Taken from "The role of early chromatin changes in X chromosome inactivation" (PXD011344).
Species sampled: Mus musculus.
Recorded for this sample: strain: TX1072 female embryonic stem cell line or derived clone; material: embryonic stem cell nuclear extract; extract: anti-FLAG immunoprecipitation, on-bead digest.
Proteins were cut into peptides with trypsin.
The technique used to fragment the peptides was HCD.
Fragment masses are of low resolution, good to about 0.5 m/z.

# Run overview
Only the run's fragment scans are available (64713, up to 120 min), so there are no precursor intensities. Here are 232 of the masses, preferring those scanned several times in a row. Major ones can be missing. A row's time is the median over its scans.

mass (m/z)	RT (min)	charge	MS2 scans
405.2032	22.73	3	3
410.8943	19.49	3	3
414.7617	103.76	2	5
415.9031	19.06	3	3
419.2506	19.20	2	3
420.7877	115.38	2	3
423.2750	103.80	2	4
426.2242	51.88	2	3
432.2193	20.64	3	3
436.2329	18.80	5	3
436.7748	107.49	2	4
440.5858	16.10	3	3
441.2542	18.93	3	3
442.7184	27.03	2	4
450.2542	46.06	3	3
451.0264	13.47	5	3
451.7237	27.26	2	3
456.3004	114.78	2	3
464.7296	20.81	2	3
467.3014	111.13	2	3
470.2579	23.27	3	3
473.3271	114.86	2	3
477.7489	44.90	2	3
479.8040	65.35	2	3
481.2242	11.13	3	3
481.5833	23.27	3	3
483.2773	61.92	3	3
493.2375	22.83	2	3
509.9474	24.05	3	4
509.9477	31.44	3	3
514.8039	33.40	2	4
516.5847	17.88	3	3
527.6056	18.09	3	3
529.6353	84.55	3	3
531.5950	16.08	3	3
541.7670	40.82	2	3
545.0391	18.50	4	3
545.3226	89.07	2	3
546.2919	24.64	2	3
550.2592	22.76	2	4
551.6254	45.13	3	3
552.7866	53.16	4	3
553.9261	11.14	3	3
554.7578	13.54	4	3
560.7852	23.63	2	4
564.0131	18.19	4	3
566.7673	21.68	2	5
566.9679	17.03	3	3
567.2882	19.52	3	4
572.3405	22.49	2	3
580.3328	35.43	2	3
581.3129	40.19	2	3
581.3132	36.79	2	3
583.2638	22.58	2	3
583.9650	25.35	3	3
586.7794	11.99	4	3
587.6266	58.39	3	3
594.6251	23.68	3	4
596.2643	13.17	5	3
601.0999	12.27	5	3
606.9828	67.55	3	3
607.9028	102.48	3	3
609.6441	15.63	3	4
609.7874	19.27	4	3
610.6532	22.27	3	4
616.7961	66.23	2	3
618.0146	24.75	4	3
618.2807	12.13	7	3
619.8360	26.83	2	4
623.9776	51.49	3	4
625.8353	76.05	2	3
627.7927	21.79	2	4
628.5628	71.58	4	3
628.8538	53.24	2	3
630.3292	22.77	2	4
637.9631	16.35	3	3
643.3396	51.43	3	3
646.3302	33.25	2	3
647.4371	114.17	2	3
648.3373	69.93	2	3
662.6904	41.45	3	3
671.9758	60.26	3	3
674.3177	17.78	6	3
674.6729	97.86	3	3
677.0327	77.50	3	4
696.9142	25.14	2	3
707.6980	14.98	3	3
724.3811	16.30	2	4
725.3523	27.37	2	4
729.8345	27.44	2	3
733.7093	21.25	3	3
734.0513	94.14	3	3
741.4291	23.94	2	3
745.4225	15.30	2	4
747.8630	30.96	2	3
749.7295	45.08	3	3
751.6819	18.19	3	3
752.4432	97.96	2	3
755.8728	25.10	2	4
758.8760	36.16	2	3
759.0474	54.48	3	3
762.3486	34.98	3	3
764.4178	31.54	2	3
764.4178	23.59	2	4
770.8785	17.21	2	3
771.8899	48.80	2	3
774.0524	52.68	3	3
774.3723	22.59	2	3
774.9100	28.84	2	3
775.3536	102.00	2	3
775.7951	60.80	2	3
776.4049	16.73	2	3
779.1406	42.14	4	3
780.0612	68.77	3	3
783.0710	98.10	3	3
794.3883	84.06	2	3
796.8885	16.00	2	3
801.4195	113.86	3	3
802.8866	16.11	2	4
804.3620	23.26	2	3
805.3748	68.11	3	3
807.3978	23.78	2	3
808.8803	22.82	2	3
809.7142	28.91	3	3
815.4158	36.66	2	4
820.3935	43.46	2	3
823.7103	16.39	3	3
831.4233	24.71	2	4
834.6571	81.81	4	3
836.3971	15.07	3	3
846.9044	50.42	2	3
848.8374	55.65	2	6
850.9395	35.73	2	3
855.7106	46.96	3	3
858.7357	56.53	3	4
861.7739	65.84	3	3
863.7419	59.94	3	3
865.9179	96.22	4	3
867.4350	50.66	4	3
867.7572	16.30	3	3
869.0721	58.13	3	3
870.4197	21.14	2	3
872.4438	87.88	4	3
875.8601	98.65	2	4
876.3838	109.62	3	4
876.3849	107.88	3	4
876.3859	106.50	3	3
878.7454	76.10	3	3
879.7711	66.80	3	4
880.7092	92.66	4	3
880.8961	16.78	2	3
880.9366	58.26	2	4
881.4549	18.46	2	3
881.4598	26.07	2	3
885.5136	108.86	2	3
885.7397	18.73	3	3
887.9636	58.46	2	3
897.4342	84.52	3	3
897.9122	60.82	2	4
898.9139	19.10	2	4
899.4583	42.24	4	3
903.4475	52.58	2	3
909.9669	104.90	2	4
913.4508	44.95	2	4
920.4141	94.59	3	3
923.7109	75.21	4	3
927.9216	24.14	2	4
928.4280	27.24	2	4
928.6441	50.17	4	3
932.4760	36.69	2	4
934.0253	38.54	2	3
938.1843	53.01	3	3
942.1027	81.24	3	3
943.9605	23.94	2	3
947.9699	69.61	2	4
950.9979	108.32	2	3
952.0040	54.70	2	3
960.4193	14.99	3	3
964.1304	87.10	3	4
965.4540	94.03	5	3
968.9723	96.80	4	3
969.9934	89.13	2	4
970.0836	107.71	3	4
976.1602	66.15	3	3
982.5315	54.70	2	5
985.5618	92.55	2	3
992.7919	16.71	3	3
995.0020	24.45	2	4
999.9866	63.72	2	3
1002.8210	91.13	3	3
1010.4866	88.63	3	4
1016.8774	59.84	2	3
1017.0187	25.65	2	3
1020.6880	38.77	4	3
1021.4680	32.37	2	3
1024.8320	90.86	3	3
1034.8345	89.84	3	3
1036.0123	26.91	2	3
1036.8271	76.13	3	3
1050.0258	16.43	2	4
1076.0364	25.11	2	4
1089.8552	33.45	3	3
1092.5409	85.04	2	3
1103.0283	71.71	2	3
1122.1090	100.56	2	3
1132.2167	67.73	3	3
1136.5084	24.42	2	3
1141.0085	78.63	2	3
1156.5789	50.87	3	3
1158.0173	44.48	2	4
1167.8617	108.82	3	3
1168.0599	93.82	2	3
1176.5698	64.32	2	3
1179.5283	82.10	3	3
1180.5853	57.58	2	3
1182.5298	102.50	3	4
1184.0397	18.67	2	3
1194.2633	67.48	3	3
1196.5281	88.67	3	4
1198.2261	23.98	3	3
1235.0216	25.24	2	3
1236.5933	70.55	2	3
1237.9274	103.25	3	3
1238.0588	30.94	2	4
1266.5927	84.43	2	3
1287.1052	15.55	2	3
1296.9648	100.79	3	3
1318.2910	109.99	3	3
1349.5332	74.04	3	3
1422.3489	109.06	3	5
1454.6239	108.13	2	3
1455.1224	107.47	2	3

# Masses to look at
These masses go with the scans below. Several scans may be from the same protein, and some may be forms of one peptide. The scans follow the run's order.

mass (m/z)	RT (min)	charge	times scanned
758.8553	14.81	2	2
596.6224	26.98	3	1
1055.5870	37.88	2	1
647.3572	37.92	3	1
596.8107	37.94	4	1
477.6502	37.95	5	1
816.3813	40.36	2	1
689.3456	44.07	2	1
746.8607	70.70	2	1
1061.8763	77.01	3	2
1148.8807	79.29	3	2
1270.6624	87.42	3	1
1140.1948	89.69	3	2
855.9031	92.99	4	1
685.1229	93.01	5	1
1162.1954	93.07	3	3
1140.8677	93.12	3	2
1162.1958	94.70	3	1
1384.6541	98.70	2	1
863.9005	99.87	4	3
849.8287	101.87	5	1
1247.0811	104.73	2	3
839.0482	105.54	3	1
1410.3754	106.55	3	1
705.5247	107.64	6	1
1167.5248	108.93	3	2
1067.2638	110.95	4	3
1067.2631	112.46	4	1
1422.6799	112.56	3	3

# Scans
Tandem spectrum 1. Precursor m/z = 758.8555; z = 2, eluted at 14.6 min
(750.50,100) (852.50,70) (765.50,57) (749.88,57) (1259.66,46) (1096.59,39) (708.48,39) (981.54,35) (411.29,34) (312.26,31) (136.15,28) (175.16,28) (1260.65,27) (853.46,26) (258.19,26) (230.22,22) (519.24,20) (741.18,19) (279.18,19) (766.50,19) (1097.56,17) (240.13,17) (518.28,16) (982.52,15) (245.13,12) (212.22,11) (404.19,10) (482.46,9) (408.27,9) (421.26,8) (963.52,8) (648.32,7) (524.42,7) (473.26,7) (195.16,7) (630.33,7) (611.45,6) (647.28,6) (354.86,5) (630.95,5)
Proposed peptides:
#1 QEYDESGPSIVHR: confident
Protein: Actin, cytoplasmic 1 (Actb, P60710) (or a close relative)
Interpreted peaks:
- 136.15: imm. Y
- 175.16: y1
- 230.22: a2
- 240.13: b2-H2O
- 258.19: b2
- 312.26: y2
- 354.86: y6²⁺
- 404.19: b3-NH3
- 411.29: y3
- 421.26: b3
- 482.46: y9-H2O²⁺
- 518.28: b4-H2O
- 519.24: b4-NH3
- 524.42: y4
- 611.45: y5
- 630.33: y11²⁺
- 647.28: b5-H2O
- 648.32: b5-NH3
- 708.48: y6
- 749.88: precursor-H2O²⁺
- 765.50: y7
- 766.50: y7 M+1
- 852.50: y8
- 853.46: y8 M+1
- 963.52: y9-H2O
- 981.54: y9
- 982.52: y9 M+1
- 1096.59: y10
- 1097.56: y10 M+1
- 1259.66: y11
- 1260.65: y11 M+1

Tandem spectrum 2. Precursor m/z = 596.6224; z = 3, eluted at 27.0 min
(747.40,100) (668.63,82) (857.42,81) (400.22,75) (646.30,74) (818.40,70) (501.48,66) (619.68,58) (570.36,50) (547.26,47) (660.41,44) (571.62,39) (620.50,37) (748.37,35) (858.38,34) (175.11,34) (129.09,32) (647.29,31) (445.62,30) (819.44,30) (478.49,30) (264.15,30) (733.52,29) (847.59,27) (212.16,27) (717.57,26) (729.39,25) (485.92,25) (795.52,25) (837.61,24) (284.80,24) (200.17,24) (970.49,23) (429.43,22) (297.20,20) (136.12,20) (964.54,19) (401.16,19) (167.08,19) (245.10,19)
Proposed peptides:
#1 RESDGTPGGLASLENER: confident
Protein: Sorbin and SH3 domain-containing protein 1 (Sorbs1, Q62417)
Interpreted peaks:
- 129.09: a1
- 175.11: y1
- 245.10: b4²⁺
- 429.43: b9²⁺
- 485.92: b10²⁺ or y9-H2O²⁺
- 547.26: y4
- 571.62: y11²⁺
- 646.30: b6
- 647.29: b6 M+1
- 660.41: y5
- 729.39: y6-H2O
- 747.40: y6
- 748.37: y6 M+1
- 818.40: y7
- 819.44: y7 M+1
- 857.42: b9
- 858.38: b9 M+1
- 970.49: b10

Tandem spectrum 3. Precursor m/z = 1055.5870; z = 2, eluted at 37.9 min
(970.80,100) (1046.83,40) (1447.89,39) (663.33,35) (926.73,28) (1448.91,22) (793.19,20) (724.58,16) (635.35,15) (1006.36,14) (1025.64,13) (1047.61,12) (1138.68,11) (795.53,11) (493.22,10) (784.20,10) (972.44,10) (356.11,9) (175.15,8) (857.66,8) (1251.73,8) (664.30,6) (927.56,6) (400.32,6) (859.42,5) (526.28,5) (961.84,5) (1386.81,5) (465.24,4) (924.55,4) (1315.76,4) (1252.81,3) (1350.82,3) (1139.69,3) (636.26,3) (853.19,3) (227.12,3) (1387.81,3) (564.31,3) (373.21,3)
Proposed peptides:
#1 VAPEEHPVLLTEAPLNPKR: confident
Protein: a variant or close relative of Actin, cytoplasmic 1 (Actb, P60710)
Interpreted peaks:
- 175.15: y1
- 400.32: y3
- 526.28: b5
- 635.35: a6
- 663.33: b6
- 664.30: b6 M+1
- 724.58: y6 or y13²⁺
- 784.20: y14-H2O²⁺
- 793.19: y14²⁺
- 795.53: y7
- 857.66: y15²⁺
- 859.42: b8
- 924.55: y8
- 970.80: y17²⁺
- 972.44: b9
- 1006.36: y18²⁺
- 1025.64: y9
- 1046.83: precursor-H2O²⁺
- 1138.68: y10
- 1139.69: y10 M+1
- 1251.73: y11
- 1252.81: y11 M+1
- 1315.76: b12
- 1350.82: y12
- 1386.81: b13
- 1387.81: b13 M+1
- 1447.89: y13
- 1448.91: y13 M+1

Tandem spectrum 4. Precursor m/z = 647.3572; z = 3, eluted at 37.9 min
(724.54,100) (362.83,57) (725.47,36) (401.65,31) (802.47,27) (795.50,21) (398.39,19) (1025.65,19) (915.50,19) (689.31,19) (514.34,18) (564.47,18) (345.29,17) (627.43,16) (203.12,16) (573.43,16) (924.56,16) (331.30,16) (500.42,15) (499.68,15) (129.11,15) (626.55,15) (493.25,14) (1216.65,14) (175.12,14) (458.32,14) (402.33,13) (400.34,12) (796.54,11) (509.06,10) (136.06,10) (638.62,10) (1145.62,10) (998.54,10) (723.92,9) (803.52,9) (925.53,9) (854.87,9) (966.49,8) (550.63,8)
Compared with scan 3, the neutral mass is about 170.11 Da lighter. Shared peaks include scan 3's y1, y3, y7, y8 and y9. Moved by the same mass: scan 3's b6 to 493.25 (b4 here), b8 to 689.31 (b6 here), b9 to 802.47 (b7 here), b12 to 1145.62 (b10 here), b13 to 1216.65 (b11 here).
Proposed peptides:
#1 PEEHPVLLTEAPLNPKR: confident
Protein: a variant or close relative of Actin, cytoplasmic 1 (Actb, P60710)
Interpreted peaks:
- 175.12: y1
- 345.29: b6²⁺
- 362.83: y6²⁺
- 398.39: y7²⁺
- 400.34: y3
- 401.65: b7²⁺
- 458.32: b8²⁺
- 493.25: b4
- 509.06: b9²⁺
- 514.34: y4
- 564.47: b10-H2O²⁺
- 573.43: b10²⁺
- 626.55: y11²⁺
- 627.43: y5
- 689.31: b6
- 724.54: y6 or y13²⁺
- 795.50: y7
- 796.54: y7 M+1
- 802.47: b7
- 803.52: b7 M+1
- 915.50: b8
- 924.56: y8
- 925.53: y8 M+1
- 998.54: b9-H2O
- 1025.65: y9
- 1145.62: b10
- 1216.65: b11

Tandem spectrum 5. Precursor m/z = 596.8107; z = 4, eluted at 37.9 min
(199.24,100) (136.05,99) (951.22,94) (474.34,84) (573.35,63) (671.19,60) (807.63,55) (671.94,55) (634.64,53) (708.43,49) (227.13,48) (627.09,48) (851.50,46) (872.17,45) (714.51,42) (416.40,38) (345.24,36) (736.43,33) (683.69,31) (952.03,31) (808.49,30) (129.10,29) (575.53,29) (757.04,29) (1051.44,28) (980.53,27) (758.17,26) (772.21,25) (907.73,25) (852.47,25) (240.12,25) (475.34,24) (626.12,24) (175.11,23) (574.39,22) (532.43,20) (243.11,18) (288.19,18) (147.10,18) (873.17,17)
Proposed peptides:
#1 LLEQSAETFLHVSHSSSDIRK: confident
Protein: Protein FAM110B (Fam110b, Q8C739)
Interpreted peaks:
- 129.10: y1-H2O
- 147.10: y1
- 199.24: a2
- 227.13: b2
- 416.40: y3
- 627.09: y11²⁺
- 634.64: y17³⁺
- 683.69: y12²⁺
- 757.04: y13²⁺
- 807.63: y14²⁺
- 872.17: y15²⁺
- 907.73: y16²⁺
- 951.22: y17²⁺

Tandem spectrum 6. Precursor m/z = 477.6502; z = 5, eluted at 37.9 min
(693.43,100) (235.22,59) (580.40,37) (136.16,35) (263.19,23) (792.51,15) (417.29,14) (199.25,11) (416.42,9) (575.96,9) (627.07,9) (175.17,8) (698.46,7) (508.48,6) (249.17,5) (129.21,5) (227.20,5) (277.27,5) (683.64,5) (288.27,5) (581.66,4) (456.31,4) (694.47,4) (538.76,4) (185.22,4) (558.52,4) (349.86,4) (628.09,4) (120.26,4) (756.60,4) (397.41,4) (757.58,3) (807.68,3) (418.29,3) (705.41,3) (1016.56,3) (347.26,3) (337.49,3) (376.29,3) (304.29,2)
Same neutral mass as scan 5, at another charge and at about the same time. Recurring here: that scan's b2, y3, y11²⁺, y12²⁺ and y14²⁺.
Proposed peptides:
#1 LLEQSAETFLHVSHSSSDIRK: confident
Protein: Protein FAM110B (Fam110b, Q8C739)
Interpreted peaks:
- 120.26: imm. F
- 129.21: y1-H2O
- 199.25: a2
- 227.20: b2
- 416.42: y3
- 575.96: y15-H2O³⁺
- 627.07: y11²⁺
- 683.64: y12²⁺
- 705.41: y6
- 792.51: y7
- 807.68: y14²⁺
- 1016.56: y9

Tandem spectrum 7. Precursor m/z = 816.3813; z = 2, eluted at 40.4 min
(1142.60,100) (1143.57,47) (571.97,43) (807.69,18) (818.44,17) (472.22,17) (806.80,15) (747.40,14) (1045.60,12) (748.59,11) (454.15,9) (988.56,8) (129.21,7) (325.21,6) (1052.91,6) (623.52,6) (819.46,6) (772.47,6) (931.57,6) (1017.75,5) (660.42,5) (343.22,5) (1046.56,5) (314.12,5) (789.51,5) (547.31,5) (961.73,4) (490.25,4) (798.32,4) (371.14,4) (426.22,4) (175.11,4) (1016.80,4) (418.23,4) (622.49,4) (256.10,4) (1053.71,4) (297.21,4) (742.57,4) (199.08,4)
Relative to scan 2, the neutral mass is about 156.10 Da lighter. Recurring here: that scan's y1, y4, y5, y6, y7 and y11²⁺. Shifted by that mass: that scan's b6 to 490.25 (b5 here).
Proposed peptides:
#1 ESDGTPGGLASLENER: confident
Protein: Sorbin and SH3 domain-containing protein 1 (Sorbs1, Q62417)
Interpreted peaks:
- 175.11: y1
- 199.08: b2-H2O
- 314.12: b3-H2O
- 371.14: b4-H2O
- 418.23: y3
- 472.22: b5-H2O
- 490.25: b5
- 547.31: y4
- 571.97: y11²⁺
- 622.49: y12²⁺
- 660.42: y5
- 747.40: y6
- 807.69: precursor-H2O²⁺
- 818.44: y7
- 819.46: y7 M+1
- 931.57: y8
- 988.56: y9
- 1045.60: y10
- 1046.56: y10 M+1
- 1142.60: y11
- 1143.57: y11 M+1

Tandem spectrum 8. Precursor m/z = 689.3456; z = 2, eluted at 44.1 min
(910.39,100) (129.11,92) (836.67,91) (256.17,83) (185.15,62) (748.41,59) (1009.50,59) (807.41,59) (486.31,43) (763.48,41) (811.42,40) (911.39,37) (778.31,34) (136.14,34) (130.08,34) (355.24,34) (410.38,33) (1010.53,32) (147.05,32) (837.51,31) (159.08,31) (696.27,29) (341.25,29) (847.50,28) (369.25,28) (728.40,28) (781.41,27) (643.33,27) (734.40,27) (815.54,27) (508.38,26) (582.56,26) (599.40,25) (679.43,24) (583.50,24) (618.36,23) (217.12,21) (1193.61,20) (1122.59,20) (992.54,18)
Proposed peptides:
#1 IAALVVDNGSGMCK: confident
Protein: Actin, cytoplasmic 1 (Actb, P60710)
Interpreted peaks:
- 129.11: y1-H2O
- 147.05: y1
- 185.15: b2
- 256.17: b3
- 341.25: a4
- 369.25: b4
- 696.27: y7
- 811.42: y8
- 910.39: y9
- 911.39: y9 M+1
- 1009.50: y10
- 1010.53: y10 M+1
- 1122.59: y11
- 1193.61: y12

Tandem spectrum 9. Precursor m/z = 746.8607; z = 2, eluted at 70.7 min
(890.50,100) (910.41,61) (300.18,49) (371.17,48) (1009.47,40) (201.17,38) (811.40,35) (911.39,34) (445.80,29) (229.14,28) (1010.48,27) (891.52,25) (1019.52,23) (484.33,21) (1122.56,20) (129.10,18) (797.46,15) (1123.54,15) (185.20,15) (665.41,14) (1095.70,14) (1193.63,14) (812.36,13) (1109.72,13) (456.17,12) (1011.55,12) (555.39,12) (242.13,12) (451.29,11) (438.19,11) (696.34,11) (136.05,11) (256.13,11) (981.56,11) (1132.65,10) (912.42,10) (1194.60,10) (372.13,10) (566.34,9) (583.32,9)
Against scan 8, this peptide measures about 115.03 Da heavier. Shared peaks include that scan's y7, y8, y9, y10, y11 and y12. Moved by the same mass: scan 8's b2 to 300.18 (b3 here), b3 to 371.17 (b4 here), b4 to 484.33 (b5 here).
Proposed peptides:
#1 DIAALVVDNGSGMCK: confident
Protein: Actin, cytoplasmic 1 (Actb, P60710)
Interpreted peaks:
- 129.10: y1-H2O
- 201.17: a2
- 229.14: b2
- 300.18: b3
- 371.17: b4
- 372.13: b4 M+1
- 438.19: y4
- 484.33: b5
- 555.39: a6
- 566.34: b6-NH3
- 583.32: b6
- 696.34: y7
- 797.46: b8
- 811.40: y8
- 812.36: y8 M+1
- 910.41: y9
- 911.39: y9 M+1
- 1009.47: y10
- 1010.48: y10 M+1
- 1122.56: y11
- 1123.54: y11 M+1
- 1193.63: y12
- 1194.60: y12 M+1

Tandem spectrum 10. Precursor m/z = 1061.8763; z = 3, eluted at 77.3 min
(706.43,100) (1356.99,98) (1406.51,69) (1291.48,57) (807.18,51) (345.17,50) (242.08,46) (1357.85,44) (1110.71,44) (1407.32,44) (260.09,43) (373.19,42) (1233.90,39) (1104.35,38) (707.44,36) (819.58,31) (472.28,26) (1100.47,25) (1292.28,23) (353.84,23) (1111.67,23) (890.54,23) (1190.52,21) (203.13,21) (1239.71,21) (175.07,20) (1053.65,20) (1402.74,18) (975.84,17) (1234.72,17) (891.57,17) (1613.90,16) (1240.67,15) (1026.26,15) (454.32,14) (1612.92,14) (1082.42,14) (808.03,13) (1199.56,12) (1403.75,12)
Proposed peptides:
#1 TTGIVMDSGDGVTHTVPIYEGYALPHAILR: confident
Protein: Actin, cytoplasmic 1 (Actb, P60710) (or a close relative)
Interpreted peaks:
- 175.07: y1
- 203.13: b2
- 242.08: b3-H2O
- 260.09: b3
- 345.17: a4
- 353.84: y6²⁺
- 373.19: b4
- 454.32: y4-H2O or b5-H2O
- 472.28: y4 or b5
- 706.43: y6
- 707.44: y6 M+1
- 807.18: y14²⁺
- 819.58: y7
- 890.54: y8
- 975.84: y17²⁺ or y27³⁺
- 1026.26: y18²⁺
- 1053.65: y9
- 1104.35: y20²⁺
- 1110.71: y10
- 1111.67: y10 M+1
- 1190.52: y22²⁺
- 1233.90: y23²⁺
- 1239.71: y11
- 1240.67: y11 M+1
- 1291.48: y24²⁺
- 1356.99: y25²⁺ or b26²⁺
- 1402.74: y12
- 1403.75: y12 M+1
- 1406.51: y26²⁺
- 1612.92: y14
- 1613.90: y14 M+1

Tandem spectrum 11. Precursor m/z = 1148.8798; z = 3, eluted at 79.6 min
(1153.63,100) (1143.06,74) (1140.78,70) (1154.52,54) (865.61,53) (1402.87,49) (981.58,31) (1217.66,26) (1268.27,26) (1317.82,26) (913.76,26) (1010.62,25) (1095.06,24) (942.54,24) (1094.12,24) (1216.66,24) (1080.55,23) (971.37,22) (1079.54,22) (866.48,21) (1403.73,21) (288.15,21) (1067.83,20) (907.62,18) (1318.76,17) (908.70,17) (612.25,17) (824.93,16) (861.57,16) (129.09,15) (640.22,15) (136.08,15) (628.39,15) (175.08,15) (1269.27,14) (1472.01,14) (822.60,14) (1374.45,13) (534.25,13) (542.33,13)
Proposed peptides:
#1 YPIEHGIVTNWDDMEKIWHHTFYNELR at M+1: leaning
Protein: Actin, cytoplasmic 1 (Actb, P60710) (or a close relative), if the peptide is right
Interpreted peaks:
- 136.08: imm. Y
- 175.08: y1
- 288.15: y2
- 640.22: b5
- 822.60: y12²⁺
- 942.54: y7
- 981.58: y23³⁺
- 1010.62: b9
- 1067.83: y16²⁺
- 1079.54: y8
- 1216.66: y9
- 1217.66: y18²⁺
- 1268.27: y19²⁺
- 1317.82: y20²⁺
- 1374.45: y21²⁺
- 1402.87: y22²⁺ or y10

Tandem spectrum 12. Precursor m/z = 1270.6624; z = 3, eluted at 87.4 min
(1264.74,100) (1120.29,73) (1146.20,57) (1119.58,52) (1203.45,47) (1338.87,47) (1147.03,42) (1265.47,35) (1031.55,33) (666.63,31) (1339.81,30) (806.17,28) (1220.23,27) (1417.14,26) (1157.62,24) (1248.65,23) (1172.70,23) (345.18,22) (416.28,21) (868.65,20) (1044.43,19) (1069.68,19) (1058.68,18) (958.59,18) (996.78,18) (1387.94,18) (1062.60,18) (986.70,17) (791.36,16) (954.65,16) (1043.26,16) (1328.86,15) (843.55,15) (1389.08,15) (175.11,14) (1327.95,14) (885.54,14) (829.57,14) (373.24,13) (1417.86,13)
Proposed peptides:
#1 TTGIVMDSGDGVTHTVPIYEGYALPHAILRLDLAGR at M+1: tentative
Protein: Actin, cytoplasmic 1 (Actb, P60710) (or a close relative), if the peptide is right
Interpreted peaks:
- 175.11: y1
- 345.18: a4
- 373.24: b4
- 416.28: y4
- 666.63: y12²⁺
- 868.65: y16²⁺
- 1031.55: y29³⁺
- 1069.68: y30³⁺
- 1119.58: y20²⁺
- 1146.20: y32³⁺
- 1203.45: y34³⁺
- 1264.74: precursor-H2O³⁺
- 1338.87: y24²⁺
- 1417.14: y26²⁺

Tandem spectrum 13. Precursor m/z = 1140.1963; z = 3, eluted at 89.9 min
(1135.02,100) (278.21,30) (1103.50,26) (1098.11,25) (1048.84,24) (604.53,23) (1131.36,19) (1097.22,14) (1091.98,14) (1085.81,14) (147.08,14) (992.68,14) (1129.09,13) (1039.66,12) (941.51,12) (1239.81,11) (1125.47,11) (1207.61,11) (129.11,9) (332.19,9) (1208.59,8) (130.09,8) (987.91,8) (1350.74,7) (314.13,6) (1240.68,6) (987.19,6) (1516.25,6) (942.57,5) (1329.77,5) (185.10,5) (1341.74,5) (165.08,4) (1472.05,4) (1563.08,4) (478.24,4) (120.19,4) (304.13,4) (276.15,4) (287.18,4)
Proposed peptides:
#1 FRCPE[Dehydrated]ALFQPSFLGM[Oxidation]ESCGIHETTFNSIMK: doubtful
#2 FRCPEALFQPS[Dehydrated]FLGM[Oxidation]ESCGIHETTFNSIMK: doubtful
#3 FRCPEALFQPSFLGM[Oxidation]E[Dehydrated]SCGIHETTFNSIMK: doubtful
#4 FRCPEALFQPSFLGM[Oxidation]ES[Dehydrated]CGIHETTFNSIMK: doubtful
Too few site-determining ions to place the modification firmly.
Protein: Actin, cytoplasmic 1 (Actb, P60710) (or a close relative), if the peptide is right
Interpreted peaks for the leading candidate:
- 129.11: y1-H2O
- 147.08: y1
- 276.15: a2
- 278.21: y2
- 287.18: b2-NH3
- 304.13: b2
- 478.24: y4
- 604.53: y10²⁺
- 941.51: y8
- 942.57: y8 M+1
- 1207.61: y10
- 1208.59: y10 M+1
- 1239.81: b22²⁺

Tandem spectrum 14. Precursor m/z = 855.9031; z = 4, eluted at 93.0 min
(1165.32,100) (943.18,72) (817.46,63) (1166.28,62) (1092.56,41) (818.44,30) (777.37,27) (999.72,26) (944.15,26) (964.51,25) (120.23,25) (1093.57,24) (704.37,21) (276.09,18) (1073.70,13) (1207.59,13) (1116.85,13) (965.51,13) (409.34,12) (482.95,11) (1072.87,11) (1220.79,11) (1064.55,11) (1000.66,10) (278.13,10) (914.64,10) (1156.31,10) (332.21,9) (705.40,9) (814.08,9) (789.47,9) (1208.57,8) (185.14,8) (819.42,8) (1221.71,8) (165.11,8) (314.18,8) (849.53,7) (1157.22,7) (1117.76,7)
Proposed peptides:
#1 FRCPEALFQPSFLGMESCGIHETTFNSIMK: fairly confident
Protein: Actin, cytoplasmic 1 (Actb, P60710) (or a close relative)
Interpreted peaks:
- 278.13: y2
- 409.34: b7²⁺
- 482.95: b8²⁺
- 704.37: b6
- 705.40: b6 M+1
- 777.37: y21³⁺
- 789.47: a7
- 817.46: b7
- 818.44: b7 M+1
- 914.64: y16²⁺
- 943.18: y17²⁺
- 964.51: b8
- 965.51: b8 M+1
- 999.72: y18²⁺
- 1072.87: y19²⁺
- 1092.56: b9
- 1093.57: b9 M+1
- 1116.85: y20²⁺
- 1165.32: y21²⁺
- 1207.59: y10
- 1208.57: y10 M+1

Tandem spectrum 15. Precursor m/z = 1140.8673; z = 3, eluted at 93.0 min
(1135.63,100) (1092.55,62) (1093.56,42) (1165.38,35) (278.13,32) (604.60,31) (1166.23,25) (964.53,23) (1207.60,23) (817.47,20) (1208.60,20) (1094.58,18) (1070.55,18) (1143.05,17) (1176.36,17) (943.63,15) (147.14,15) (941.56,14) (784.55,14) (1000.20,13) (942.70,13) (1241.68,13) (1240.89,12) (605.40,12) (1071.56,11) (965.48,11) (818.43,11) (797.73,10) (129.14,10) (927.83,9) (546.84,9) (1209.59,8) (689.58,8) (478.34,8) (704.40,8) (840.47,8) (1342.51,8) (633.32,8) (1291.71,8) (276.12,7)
Same neutral mass as scan 14, in a different charge state and at about the same time. Shared peaks include that scan's b6, b7, b8, b9, y2, y10 and y21²⁺.
Proposed peptides:
#1 FRCPEALFQPSFLGMESCGIHETTFNSIMK: confident
Protein: Actin, cytoplasmic 1 (Actb, P60710) (or a close relative)
Interpreted peaks:
- 129.14: y1-H2O
- 147.14: y1
- 276.12: a2
- 278.13: y2
- 478.34: y4
- 546.84: b9²⁺
- 604.60: y10²⁺
- 633.32: b5
- 689.58: y12²⁺
- 704.40: b6
- 784.55: y14²⁺ or b21³⁺
- 797.73: b14²⁺
- 817.47: b7
- 818.43: b7 M+1
- 840.47: y7
- 927.83: b16²⁺
- 941.56: y8
- 964.53: b8
- 965.48: b8 M+1
- 1070.55: y9
- 1071.56: y9 M+1
- 1092.55: b9
- 1093.56: b9 M+1
- 1165.38: y21²⁺
- 1176.36: b21²⁺
- 1207.60: y10
- 1208.60: y10 M+1
- 1240.89: b22²⁺

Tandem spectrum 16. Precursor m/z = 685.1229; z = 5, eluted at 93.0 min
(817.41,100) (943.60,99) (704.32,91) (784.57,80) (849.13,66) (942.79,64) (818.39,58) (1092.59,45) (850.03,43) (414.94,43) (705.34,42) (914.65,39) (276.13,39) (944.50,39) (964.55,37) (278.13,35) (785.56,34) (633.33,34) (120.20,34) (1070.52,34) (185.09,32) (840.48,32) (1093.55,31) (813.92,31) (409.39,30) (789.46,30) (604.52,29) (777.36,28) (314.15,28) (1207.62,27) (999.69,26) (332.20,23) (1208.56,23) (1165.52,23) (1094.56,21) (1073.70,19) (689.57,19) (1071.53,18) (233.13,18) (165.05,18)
Proposed peptides:
#1 FRCPEALFQPSFLGMESCGIHETTFNSIMK at M+1: leaning
#2 FRCPEALFQ[Deamidated]PSFLGMESCGIHETTFNSIMK: doubtful
#3 FRCPEALFQPSFLGMESCGIHETTFN[Deamidated]SIMK: doubtful
Protein: Actin, cytoplasmic 1 (Actb, P60710) (or a close relative), if the peptide is right
Interpreted peaks for the leading candidate:
- 120.20: imm. F
- 276.13: a2
- 278.13: y2
- 409.39: b7²⁺
- 604.52: y10²⁺
- 633.33: b5
- 689.57: y12²⁺
- 704.32: b6
- 705.34: b6 M+1
- 777.36: y21³⁺
- 784.57: y14²⁺ or b21³⁺
- 817.41: b7
- 818.39: b7 M+1
- 840.48: y7
- 849.13: y15²⁺
- 914.65: y16²⁺
- 942.79: y17²⁺
- 964.55: b8
- 999.69: y18²⁺
- 1070.52: y9
- 1071.53: y9 M+1
- 1092.59: b9
- 1093.55: b9 M+1
- 1165.52: y21²⁺
- 1207.62: y10
- 1208.56: y10 M+1

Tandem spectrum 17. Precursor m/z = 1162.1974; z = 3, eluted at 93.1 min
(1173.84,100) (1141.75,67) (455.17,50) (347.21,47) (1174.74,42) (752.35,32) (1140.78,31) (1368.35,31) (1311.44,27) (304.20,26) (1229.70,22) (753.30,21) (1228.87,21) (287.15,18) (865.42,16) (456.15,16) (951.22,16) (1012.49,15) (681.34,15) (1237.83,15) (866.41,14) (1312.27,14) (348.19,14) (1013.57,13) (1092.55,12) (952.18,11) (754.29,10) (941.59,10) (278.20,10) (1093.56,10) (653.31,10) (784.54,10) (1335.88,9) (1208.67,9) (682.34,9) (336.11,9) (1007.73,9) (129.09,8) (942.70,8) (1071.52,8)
Proposed peptides:
#1 FRC[Trioxidation]PEALFQPSFLGM[Oxidation]ESCGIHETTFNSIMK: doubtful
Protein: Actin, cytoplasmic 1 (Actb, P60710) (or a close relative), if the peptide is right
Interpreted peaks:
- 129.09: y1-H2O
- 278.20: y2
- 287.15: b2-NH3
- 304.20: b2
- 455.17: b3
- 456.15: b3 M+1
- 653.31: a5
- 681.34: b5
- 752.35: b6
- 784.54: y14²⁺
- 865.42: b7
- 941.59: y8
- 951.22: y17²⁺
- 1007.73: y18²⁺
- 1012.49: b8

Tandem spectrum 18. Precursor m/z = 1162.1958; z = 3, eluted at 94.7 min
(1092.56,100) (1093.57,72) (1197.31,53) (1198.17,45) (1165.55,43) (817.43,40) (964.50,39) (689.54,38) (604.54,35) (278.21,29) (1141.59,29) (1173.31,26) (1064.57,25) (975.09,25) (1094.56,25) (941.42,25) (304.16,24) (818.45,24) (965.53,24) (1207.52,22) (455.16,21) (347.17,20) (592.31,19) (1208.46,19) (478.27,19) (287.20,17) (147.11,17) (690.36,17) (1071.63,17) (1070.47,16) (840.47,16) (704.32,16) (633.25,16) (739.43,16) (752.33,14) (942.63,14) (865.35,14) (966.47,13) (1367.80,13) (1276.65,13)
Against scan 14, this peptide measures about 63.98 Da heavier. Shared peaks include that scan's b6, b7, b8, b9, y2 and y10. Shifted by that mass, divided by the ion's charge: that scan's y17²⁺ to 975.09, y21²⁺ to 1197.31.
Proposed peptides:
#1 FRCPEALFQPSFLGM[Oxidation]ESC[Trioxidation]GIHETTFNSIMK: leaning
Protein: Actin, cytoplasmic 1 (Actb, P60710) (or a close relative), if the peptide is right
Interpreted peaks:
- 147.11: y1
- 278.21: y2
- 287.20: b2-NH3
- 304.16: b2
- 478.27: y4
- 592.31: y5
- 604.54: y10²⁺
- 633.25: b5
- 689.54: y12²⁺
- 704.32: b6
- 739.43: y6
- 817.43: b7
- 818.45: b7 M+1
- 840.47: y7
- 941.42: y8
- 964.50: b8
- 965.53: b8 M+1
- 975.09: y17²⁺
- 1064.57: a9
- 1070.47: y9
- 1092.56: b9
- 1093.57: b9 M+1
- 1197.31: y21²⁺
- 1207.52: y10
- 1208.46: y10 M+1
- 1276.65: b11

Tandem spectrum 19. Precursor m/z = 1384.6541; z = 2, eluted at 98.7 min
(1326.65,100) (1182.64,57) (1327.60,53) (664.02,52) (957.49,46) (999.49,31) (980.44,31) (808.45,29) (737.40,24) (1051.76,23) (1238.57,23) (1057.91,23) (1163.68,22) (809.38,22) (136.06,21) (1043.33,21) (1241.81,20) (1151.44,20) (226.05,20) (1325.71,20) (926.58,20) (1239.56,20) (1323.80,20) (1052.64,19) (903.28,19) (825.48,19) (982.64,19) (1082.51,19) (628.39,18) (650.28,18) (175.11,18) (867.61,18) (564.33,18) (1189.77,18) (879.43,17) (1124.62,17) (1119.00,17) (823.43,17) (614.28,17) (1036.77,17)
Proposed peptides:
#1 EKLCYVALDFEQEM[Oxidation]ATAASSSSLEK at M+2: fairly confident
Protein: Actin, cytoplasmic 1 (Actb, P60710) (or a close relative)
Interpreted peaks:
- 136.06: imm. Y
- 650.28: y6
- 737.40: y7
- 808.45: y8
- 879.43: y9
- 980.44: y10 or y18²⁺
- 1051.76: y11
- 1052.64: y11 M+1
- 1182.64: b10
- 1189.77: b22²⁺ or y22-H2O²⁺
- 1327.60: y13

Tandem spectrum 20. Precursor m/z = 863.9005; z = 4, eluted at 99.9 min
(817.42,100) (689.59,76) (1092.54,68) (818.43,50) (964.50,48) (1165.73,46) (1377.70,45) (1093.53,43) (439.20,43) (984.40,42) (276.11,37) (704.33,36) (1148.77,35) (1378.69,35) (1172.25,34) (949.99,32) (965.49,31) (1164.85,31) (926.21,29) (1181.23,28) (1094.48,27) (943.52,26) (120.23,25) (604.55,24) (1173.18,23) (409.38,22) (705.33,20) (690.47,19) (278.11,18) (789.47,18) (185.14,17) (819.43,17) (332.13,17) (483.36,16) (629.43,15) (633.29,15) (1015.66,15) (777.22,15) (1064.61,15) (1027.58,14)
Proposed peptides:
#1 FRCPEALFQPSFLGMESC[Dioxidation]GIHETTFNSIMK: doubtful
#2 FRCPEALFQPSFLGM[Dioxidation]ESCGIHETTFNSIMK: doubtful
Too few site-determining ions to place the modification firmly.
Protein: Actin, cytoplasmic 1 (Actb, P60710) (or a close relative), if the peptide is right
Interpreted peaks for the leading candidate:
- 276.11: a2
- 278.11: y2
- 409.38: b7²⁺
- 604.55: y10²⁺
- 633.29: b5
- 689.59: y12²⁺
- 704.33: b6
- 705.33: b6 M+1
- 817.42: b7
- 818.43: b7 M+1
- 964.50: b8
- 965.49: b8 M+1
- 1015.66: y18²⁺
- 1064.61: a9
- 1092.54: b9
- 1093.53: b9 M+1
- 1181.23: y21²⁺
- 1377.70: y12
- 1378.69: y12 M+1

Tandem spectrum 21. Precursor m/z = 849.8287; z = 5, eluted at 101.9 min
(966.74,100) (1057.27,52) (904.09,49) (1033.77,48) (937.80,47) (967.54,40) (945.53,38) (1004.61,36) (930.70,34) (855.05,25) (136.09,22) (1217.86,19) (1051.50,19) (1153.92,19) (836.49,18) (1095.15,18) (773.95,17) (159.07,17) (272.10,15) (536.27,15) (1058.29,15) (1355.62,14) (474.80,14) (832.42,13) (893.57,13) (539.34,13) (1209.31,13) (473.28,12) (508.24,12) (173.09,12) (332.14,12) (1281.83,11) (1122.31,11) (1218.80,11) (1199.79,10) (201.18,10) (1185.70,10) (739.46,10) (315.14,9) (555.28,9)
Proposed peptides:
#1 YSVWIGGSILASLSTFQQM[Oxidation]WISKQEYDESGPSIVHRK at M+1: leaning
Protein: Actin, cytoplasmic 1 (Actb, P60710) (or a close relative), if the peptide is right
Interpreted peaks:
- 136.09: imm. Y
- 159.07: imm. W
- 332.14: b3-H2O
- 508.24: a4
- 536.27: b4
- 539.34: y4
- 555.28: y10²⁺
- 739.46: y6
- 832.42: b8-H2O
- 836.49: y7
- 855.05: y21³⁺
- 893.57: y8
- 904.09: y22³⁺
- 930.70: y16²⁺
- 937.80: y23³⁺
- 945.53: b9-H2O
- 966.74: y24³⁺
- 1004.61: y25³⁺
- 1057.27: y27³⁺
- 1153.92: y19²⁺
- 1217.86: y20²⁺
- 1281.83: y21²⁺

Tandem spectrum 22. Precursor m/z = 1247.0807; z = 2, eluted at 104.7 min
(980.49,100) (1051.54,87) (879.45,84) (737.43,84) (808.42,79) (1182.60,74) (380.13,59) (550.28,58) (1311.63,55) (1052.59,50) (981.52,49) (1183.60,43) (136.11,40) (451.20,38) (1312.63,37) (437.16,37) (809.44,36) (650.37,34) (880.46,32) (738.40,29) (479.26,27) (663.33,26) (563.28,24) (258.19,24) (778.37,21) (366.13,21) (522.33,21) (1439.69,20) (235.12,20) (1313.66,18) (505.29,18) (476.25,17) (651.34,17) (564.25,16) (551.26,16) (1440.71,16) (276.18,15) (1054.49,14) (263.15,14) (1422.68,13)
Proposed peptides:
#1 LCYVALDFEQEMATAASSSSLEK: confident
Protein: Actin, cytoplasmic 1 (Actb, P60710) (or a close relative)
Interpreted peaks:
- 136.11: imm. Y
- 258.19: y2-H2O
- 276.18: y2
- 380.13: b3
- 476.25: y4
- 479.26: b4
- 522.33: a5
- 550.28: b5
- 551.26: b5 M+1
- 563.28: y5
- 650.37: y6
- 651.34: y6 M+1
- 663.33: b6
- 737.43: y7
- 738.40: y7 M+1
- 778.37: b7
- 808.42: y8
- 809.44: y8 M+1
- 879.45: y9
- 880.46: y9 M+1
- 980.49: y10
- 981.52: y10 M+1
- 1051.54: y11
- 1052.59: y11 M+1
- 1054.49: b9
- 1182.60: y12 or b10
- 1311.63: y13
- 1312.63: y13 M+1
- 1422.68: y14-NH3
- 1439.69: y14
- 1440.71: y14 M+1

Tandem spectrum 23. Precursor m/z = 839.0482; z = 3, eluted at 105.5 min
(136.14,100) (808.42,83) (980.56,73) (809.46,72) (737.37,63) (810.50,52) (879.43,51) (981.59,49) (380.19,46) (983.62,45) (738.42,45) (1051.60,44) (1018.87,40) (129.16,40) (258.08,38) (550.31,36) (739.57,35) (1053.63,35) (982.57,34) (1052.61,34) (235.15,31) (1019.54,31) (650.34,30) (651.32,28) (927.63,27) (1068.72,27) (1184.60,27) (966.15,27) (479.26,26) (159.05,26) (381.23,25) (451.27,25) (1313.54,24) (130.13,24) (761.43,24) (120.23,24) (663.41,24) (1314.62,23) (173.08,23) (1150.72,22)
Proposed peptides:
#1 LCYVALDFEQEMATAASSSSLEK with a sodium ion in place of a proton (+21.982 Da) (unlocalised): tentative
Protein: Actin, cytoplasmic 1 (Actb, P60710) (or a close relative), if the peptide is right
Interpreted peaks:
- 120.23: imm. F
- 129.16: y1-H2O
- 136.14: imm. Y
- 380.19: b3
- 451.27: a4
- 479.26: b4
- 550.31: b5
- 650.34: y6
- 663.41: b6
- 737.37: y7
- 808.42: y8
- 879.43: y9
- 980.56: y10
- 981.59: y10 M+1
- 983.62: y18²⁺
- 1018.87: y19²⁺
- 1051.60: y11
- 1052.61: y11 M+1
- 1068.72: y20²⁺

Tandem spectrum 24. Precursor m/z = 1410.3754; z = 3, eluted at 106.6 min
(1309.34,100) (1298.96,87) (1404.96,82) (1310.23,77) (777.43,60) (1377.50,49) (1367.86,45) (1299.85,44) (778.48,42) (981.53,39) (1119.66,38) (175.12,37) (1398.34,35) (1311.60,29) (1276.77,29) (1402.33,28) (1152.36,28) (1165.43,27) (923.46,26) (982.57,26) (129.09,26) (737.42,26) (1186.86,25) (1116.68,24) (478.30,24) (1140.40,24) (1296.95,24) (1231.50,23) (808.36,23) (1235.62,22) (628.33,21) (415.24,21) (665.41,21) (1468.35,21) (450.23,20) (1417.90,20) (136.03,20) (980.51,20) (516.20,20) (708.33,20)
Proposed peptides:
#1 KYSVWIGGSILASLSTFQQMWISKQ[Deamidated]EYDESGPSIVHR: doubtful
#2 KYSVWIGGSILASLSTFQQMWISKQEYDESGPSIVHR at M+1: doubtful
#3 KYSVWIGGSILASLSTFQ[Deamidated]QMWISKQEYDESGPSIVHR: doubtful
#4 KYSVWIGGSILASLSTFQQ[Deamidated]MWISKQEYDESGPSIVHR: doubtful
Protein: Actin, cytoplasmic 1 (Actb, P60710) (or a close relative), if the peptide is right
Interpreted peaks for the leading candidate:
- 136.03: imm. Y
- 175.12: y1
- 450.23: a4
- 478.30: b4
- 708.33: y6
- 777.43: b6
- 923.46: y16²⁺
- 981.53: y9
- 982.57: y9 M+1
- 1367.86: y36³⁺
- 1377.50: y23²⁺

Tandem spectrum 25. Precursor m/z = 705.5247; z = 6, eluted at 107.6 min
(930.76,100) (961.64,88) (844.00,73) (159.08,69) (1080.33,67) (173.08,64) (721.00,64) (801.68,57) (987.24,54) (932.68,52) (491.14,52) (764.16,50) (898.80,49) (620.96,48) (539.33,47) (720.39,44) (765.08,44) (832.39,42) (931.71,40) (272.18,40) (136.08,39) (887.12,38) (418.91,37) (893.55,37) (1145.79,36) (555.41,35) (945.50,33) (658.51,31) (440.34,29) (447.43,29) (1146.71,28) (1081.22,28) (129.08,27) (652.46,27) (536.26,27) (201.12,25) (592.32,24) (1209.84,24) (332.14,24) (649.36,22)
Proposed peptides:
#1 YSVWIGGSILASLSTFQQMWISKQEYDESGPSIVHRK: fairly confident
Protein: Actin, cytoplasmic 1 (Actb, P60710) (or a close relative)
Interpreted peaks:
- 129.08: y1-H2O
- 136.08: imm. Y
- 159.08: imm. W
- 332.14: b3-H2O
- 418.91: y7²⁺
- 440.34: y3
- 447.43: y8²⁺
- 536.26: b4
- 539.33: y4
- 555.41: y10²⁺
- 649.36: b5
- 652.46: y5
- 720.39: y18³⁺
- 764.16: y19³⁺
- 832.39: b8-H2O
- 887.12: y15²⁺
- 893.55: y8
- 898.80: y22³⁺
- 930.76: y16²⁺
- 945.50: b9-H2O
- 987.24: y17²⁺
- 1080.33: y18²⁺
- 1145.79: y19²⁺
- 1209.84: y20²⁺

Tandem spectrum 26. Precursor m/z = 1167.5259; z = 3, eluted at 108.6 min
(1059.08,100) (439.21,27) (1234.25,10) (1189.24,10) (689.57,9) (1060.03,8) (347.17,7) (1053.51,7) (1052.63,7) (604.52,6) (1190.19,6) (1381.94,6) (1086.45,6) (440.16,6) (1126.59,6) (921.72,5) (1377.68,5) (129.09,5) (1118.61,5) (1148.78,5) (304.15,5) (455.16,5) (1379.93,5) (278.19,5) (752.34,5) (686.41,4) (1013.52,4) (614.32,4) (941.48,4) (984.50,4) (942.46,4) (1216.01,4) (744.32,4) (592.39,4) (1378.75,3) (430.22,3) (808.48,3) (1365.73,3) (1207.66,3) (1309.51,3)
Compared with scan 15, this peptide measures about 79.98 Da heavier. The peaks in common include scan 15's y2, y8, y10 and y12²⁺. Moved by the same mass, divided by the ion's charge: scan 15's b21²⁺ to 1216.01.
Proposed peptides:
#1 FRCPEALFQPS[Phospho]FLGMESCGIHETTFNSIMK: tentative
#2 FRCPEALFQPSFLGMES[Phospho]CGIHETTFNSIMK: doubtful
Too few site-determining ions to place the modification firmly.
Protein: Actin, cytoplasmic 1 (Actb, P60710) (or a close relative), if the peptide is right
Interpreted peaks for the leading candidate:
- 129.09: y1-H2O
- 278.19: y2
- 304.15: b2
- 592.39: y5
- 686.41: b6-H2O
- 689.57: y12²⁺
- 752.34: b12²⁺
- 941.48: y8
- 1013.52: b18-H3PO4²⁺
- 1052.63: y9-H2O
- 1207.66: y10
- 1216.01: b21²⁺
- 1377.68: y12
- 1378.75: y12 M+1

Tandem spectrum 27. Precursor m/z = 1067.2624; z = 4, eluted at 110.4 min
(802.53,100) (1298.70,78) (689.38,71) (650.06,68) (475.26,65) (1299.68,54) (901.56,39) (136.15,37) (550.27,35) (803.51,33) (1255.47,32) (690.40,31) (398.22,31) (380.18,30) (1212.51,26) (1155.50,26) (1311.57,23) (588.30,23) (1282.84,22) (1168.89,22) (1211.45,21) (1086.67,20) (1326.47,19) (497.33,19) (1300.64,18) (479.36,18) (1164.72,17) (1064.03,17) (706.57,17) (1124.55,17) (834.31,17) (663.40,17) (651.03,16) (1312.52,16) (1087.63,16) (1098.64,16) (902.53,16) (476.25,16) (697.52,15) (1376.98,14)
Proposed peptides:
#1 LCYVALDFEQEMATAASSSSLEKSYELPDGQVITIGNER at M+1: fairly confident
Protein: Actin, cytoplasmic 1 (Actb, P60710) (or a close relative)
Interpreted peaks:
- 136.15: imm. Y
- 380.18: b3
- 475.26: y4
- 476.25: y4 M+1
- 479.36: b4
- 550.27: b5
- 588.30: y5
- 650.06: y12²⁺
- 663.40: b6
- 689.38: y6
- 690.40: y6 M+1
- 706.57: y13²⁺
- 802.53: y7
- 803.51: y7 M+1
- 901.56: y8
- 902.53: y8 M+1
- 1086.67: y10
- 1087.63: y10 M+1
- 1124.55: y20²⁺
- 1211.45: y22²⁺
- 1255.47: y23²⁺
- 1298.70: y12
- 1299.68: y12 M+1
- 1311.57: b11
- 1312.52: b11 M+1
- 1326.47: y25²⁺
- 1376.98: y26²⁺

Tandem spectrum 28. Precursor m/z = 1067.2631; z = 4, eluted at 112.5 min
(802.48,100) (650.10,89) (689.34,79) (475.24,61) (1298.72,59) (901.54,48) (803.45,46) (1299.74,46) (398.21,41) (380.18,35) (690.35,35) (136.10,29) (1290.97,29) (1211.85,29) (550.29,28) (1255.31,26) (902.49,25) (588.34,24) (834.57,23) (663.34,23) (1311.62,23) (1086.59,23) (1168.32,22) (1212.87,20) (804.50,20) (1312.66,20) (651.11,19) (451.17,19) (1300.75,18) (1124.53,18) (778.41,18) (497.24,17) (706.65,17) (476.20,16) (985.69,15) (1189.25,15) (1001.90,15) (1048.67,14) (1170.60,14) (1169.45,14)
Proposed peptides:
#1 LCYVALDFEQEMATAASSSSLEKSYELPDGQVITIGNER at M+1: fairly confident
Protein: Actin, cytoplasmic 1 (Actb, P60710) (or a close relative)
Interpreted peaks:
- 136.10: imm. Y
- 380.18: b3
- 451.17: a4 or y8²⁺
- 475.24: y4
- 476.20: y4 M+1
- 550.29: b5
- 588.34: y5
- 650.10: y12²⁺
- 663.34: b6
- 689.34: y6
- 690.35: y6 M+1
- 706.65: y13²⁺
- 778.41: b7
- 802.48: y7
- 803.45: y7 M+1
- 901.54: y8
- 902.49: y8 M+1
- 985.69: y28³⁺
- 1086.59: y10
- 1124.53: y20²⁺
- 1168.32: y21²⁺
- 1211.85: y22²⁺
- 1255.31: y23²⁺
- 1290.97: y24²⁺
- 1298.72: y12
- 1299.74: y12 M+1
- 1311.62: b11
- 1312.66: b11 M+1

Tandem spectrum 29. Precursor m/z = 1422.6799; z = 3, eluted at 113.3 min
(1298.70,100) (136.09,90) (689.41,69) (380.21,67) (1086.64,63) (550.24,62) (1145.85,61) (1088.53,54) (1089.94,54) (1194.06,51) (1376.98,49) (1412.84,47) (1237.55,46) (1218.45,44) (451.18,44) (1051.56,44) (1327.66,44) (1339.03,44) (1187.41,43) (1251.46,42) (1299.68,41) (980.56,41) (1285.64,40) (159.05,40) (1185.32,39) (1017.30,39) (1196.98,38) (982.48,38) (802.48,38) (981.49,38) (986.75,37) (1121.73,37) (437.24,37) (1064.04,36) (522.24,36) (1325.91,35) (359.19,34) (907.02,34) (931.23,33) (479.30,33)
Proposed peptides:
#1 LCYVALDFEQEMATAASSSSLEKSYELPDGQVITIGNER at M+1: fairly confident
Protein: Actin, cytoplasmic 1 (Actb, P60710) (or a close relative)
Interpreted peaks:
- 136.09: imm. Y
- 380.21: b3
- 479.30: b4
- 550.24: b5
- 689.41: y6
- 802.48: y7
- 1086.64: y10
- 1298.70: y12
- 1299.68: y12 M+1
- 1376.98: y26²⁺

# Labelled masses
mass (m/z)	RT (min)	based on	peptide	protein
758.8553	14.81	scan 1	QEYDESGPSIVHR	Actb (or a close relative)
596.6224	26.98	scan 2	RESDGTPGGLASLENER	Sorbs1
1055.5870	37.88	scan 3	VAPEEHPVLLTEAPLNPKR	a variant or close relative of Actb
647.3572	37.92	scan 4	PEEHPVLLTEAPLNPKR	a variant or close relative of Actb
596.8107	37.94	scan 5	LLEQSAETFLHVSHSSSDIRK	Fam110b
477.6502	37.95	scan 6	LLEQSAETFLHVSHSSSDIRK	Fam110b
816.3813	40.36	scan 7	ESDGTPGGLASLENER	Sorbs1
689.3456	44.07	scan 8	IAALVVDNGSGMCK	Actb
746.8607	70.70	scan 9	DIAALVVDNGSGMCK	Actb
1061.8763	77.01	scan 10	TTGIVMDSGDGVTHTVPIYEGYALPHAILR	Actb (or a close relative)
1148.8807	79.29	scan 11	YPIEHGIVTNWDDMEKIWHHTFYNELR at M+1 (uncertain)	Actb (or a close relative), if the peptide is right
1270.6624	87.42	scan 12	TTGIVMDSGDGVTHTVPIYEGYALPHAILRLDLAGR at M+1 (only a guess)	Actb (or a close relative), if the peptide is right
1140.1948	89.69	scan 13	FRCPE[Dehydrated]ALFQPSFLGM[Oxidation]ESCGIHETTFNSIMK (only a guess)	Actb (or a close relative), if the peptide is right
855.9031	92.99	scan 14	FRCPEALFQPSFLGMESCGIHETTFNSIMK	Actb (or a close relative)
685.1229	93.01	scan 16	FRCPEALFQPSFLGMESCGIHETTFNSIMK at M+1 (uncertain)	Actb (or a close relative), if the peptide is right
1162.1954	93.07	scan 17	FRC[Trioxidation]PEALFQPSFLGM[Oxidation]ESCGIHETTFNSIMK (only a guess)	Actb (or a close relative), if the peptide is right
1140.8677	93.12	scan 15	FRCPEALFQPSFLGMESCGIHETTFNSIMK	Actb (or a close relative)
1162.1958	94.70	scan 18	FRCPEALFQPSFLGM[Oxidation]ESC[Trioxidation]GIHETTFNSIMK (uncertain)	Actb (or a close relative), if the peptide is right
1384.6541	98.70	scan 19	EKLCYVALDFEQEM[Oxidation]ATAASSSSLEK at M+2	Actb (or a close relative)
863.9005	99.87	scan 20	FRCPEALFQPSFLGMESC[Dioxidation]GIHETTFNSIMK (only a guess)	Actb (or a close relative), if the peptide is right
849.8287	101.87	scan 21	YSVWIGGSILASLSTFQQM[Oxidation]WISKQEYDESGPSIVHRK at M+1 (uncertain)	Actb (or a close relative), if the peptide is right
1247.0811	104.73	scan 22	LCYVALDFEQEMATAASSSSLEK	Actb (or a close relative)
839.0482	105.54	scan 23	LCYVALDFEQEMATAASSSSLEK and a sodium ion in place of a proton (+21.982 Da), position not fixed by the fragments (only a guess)	Actb (or a close relative), if the peptide is right
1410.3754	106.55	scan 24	KYSVWIGGSILASLSTFQQMWISKQ[Deamidated]EYDESGPSIVHR (only a guess)	Actb (or a close relative), if the peptide is right
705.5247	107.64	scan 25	YSVWIGGSILASLSTFQQMWISKQEYDESGPSIVHRK	Actb (or a close relative)
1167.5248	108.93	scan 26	FRCPEALFQPS[Phospho]FLGMESCGIHETTFNSIMK (uncertain)	Actb (or a close relative), if the peptide is right
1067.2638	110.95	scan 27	LCYVALDFEQEMATAASSSSLEKSYELPDGQVITIGNER at M+1	Actb (or a close relative)
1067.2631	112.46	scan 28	LCYVALDFEQEMATAASSSSLEKSYELPDGQVITIGNER at M+1	Actb (or a close relative)
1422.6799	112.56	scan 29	LCYVALDFEQEMATAASSSSLEKSYELPDGQVITIGNER at M+1	Actb (or a close relative)

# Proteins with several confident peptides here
- Scans 1, 3, 4, 8, 9, 10, 14, 15, 19, 22, 25, 27, 28 and 29: 11 peptides of Actin, cytoplasmic 1 (Actb, P60710) or of its close relatives. Scans 11, 12, 13, 16, 17, 18, 20, 21, 23, 24 and 26 may belong here too.
- Scans 2 and 7: 2 peptides of Sorbin and SH3 domain-containing protein 1 (Sorbs1, Q62417). These scans cover residues 430-446 of its 1290 residues.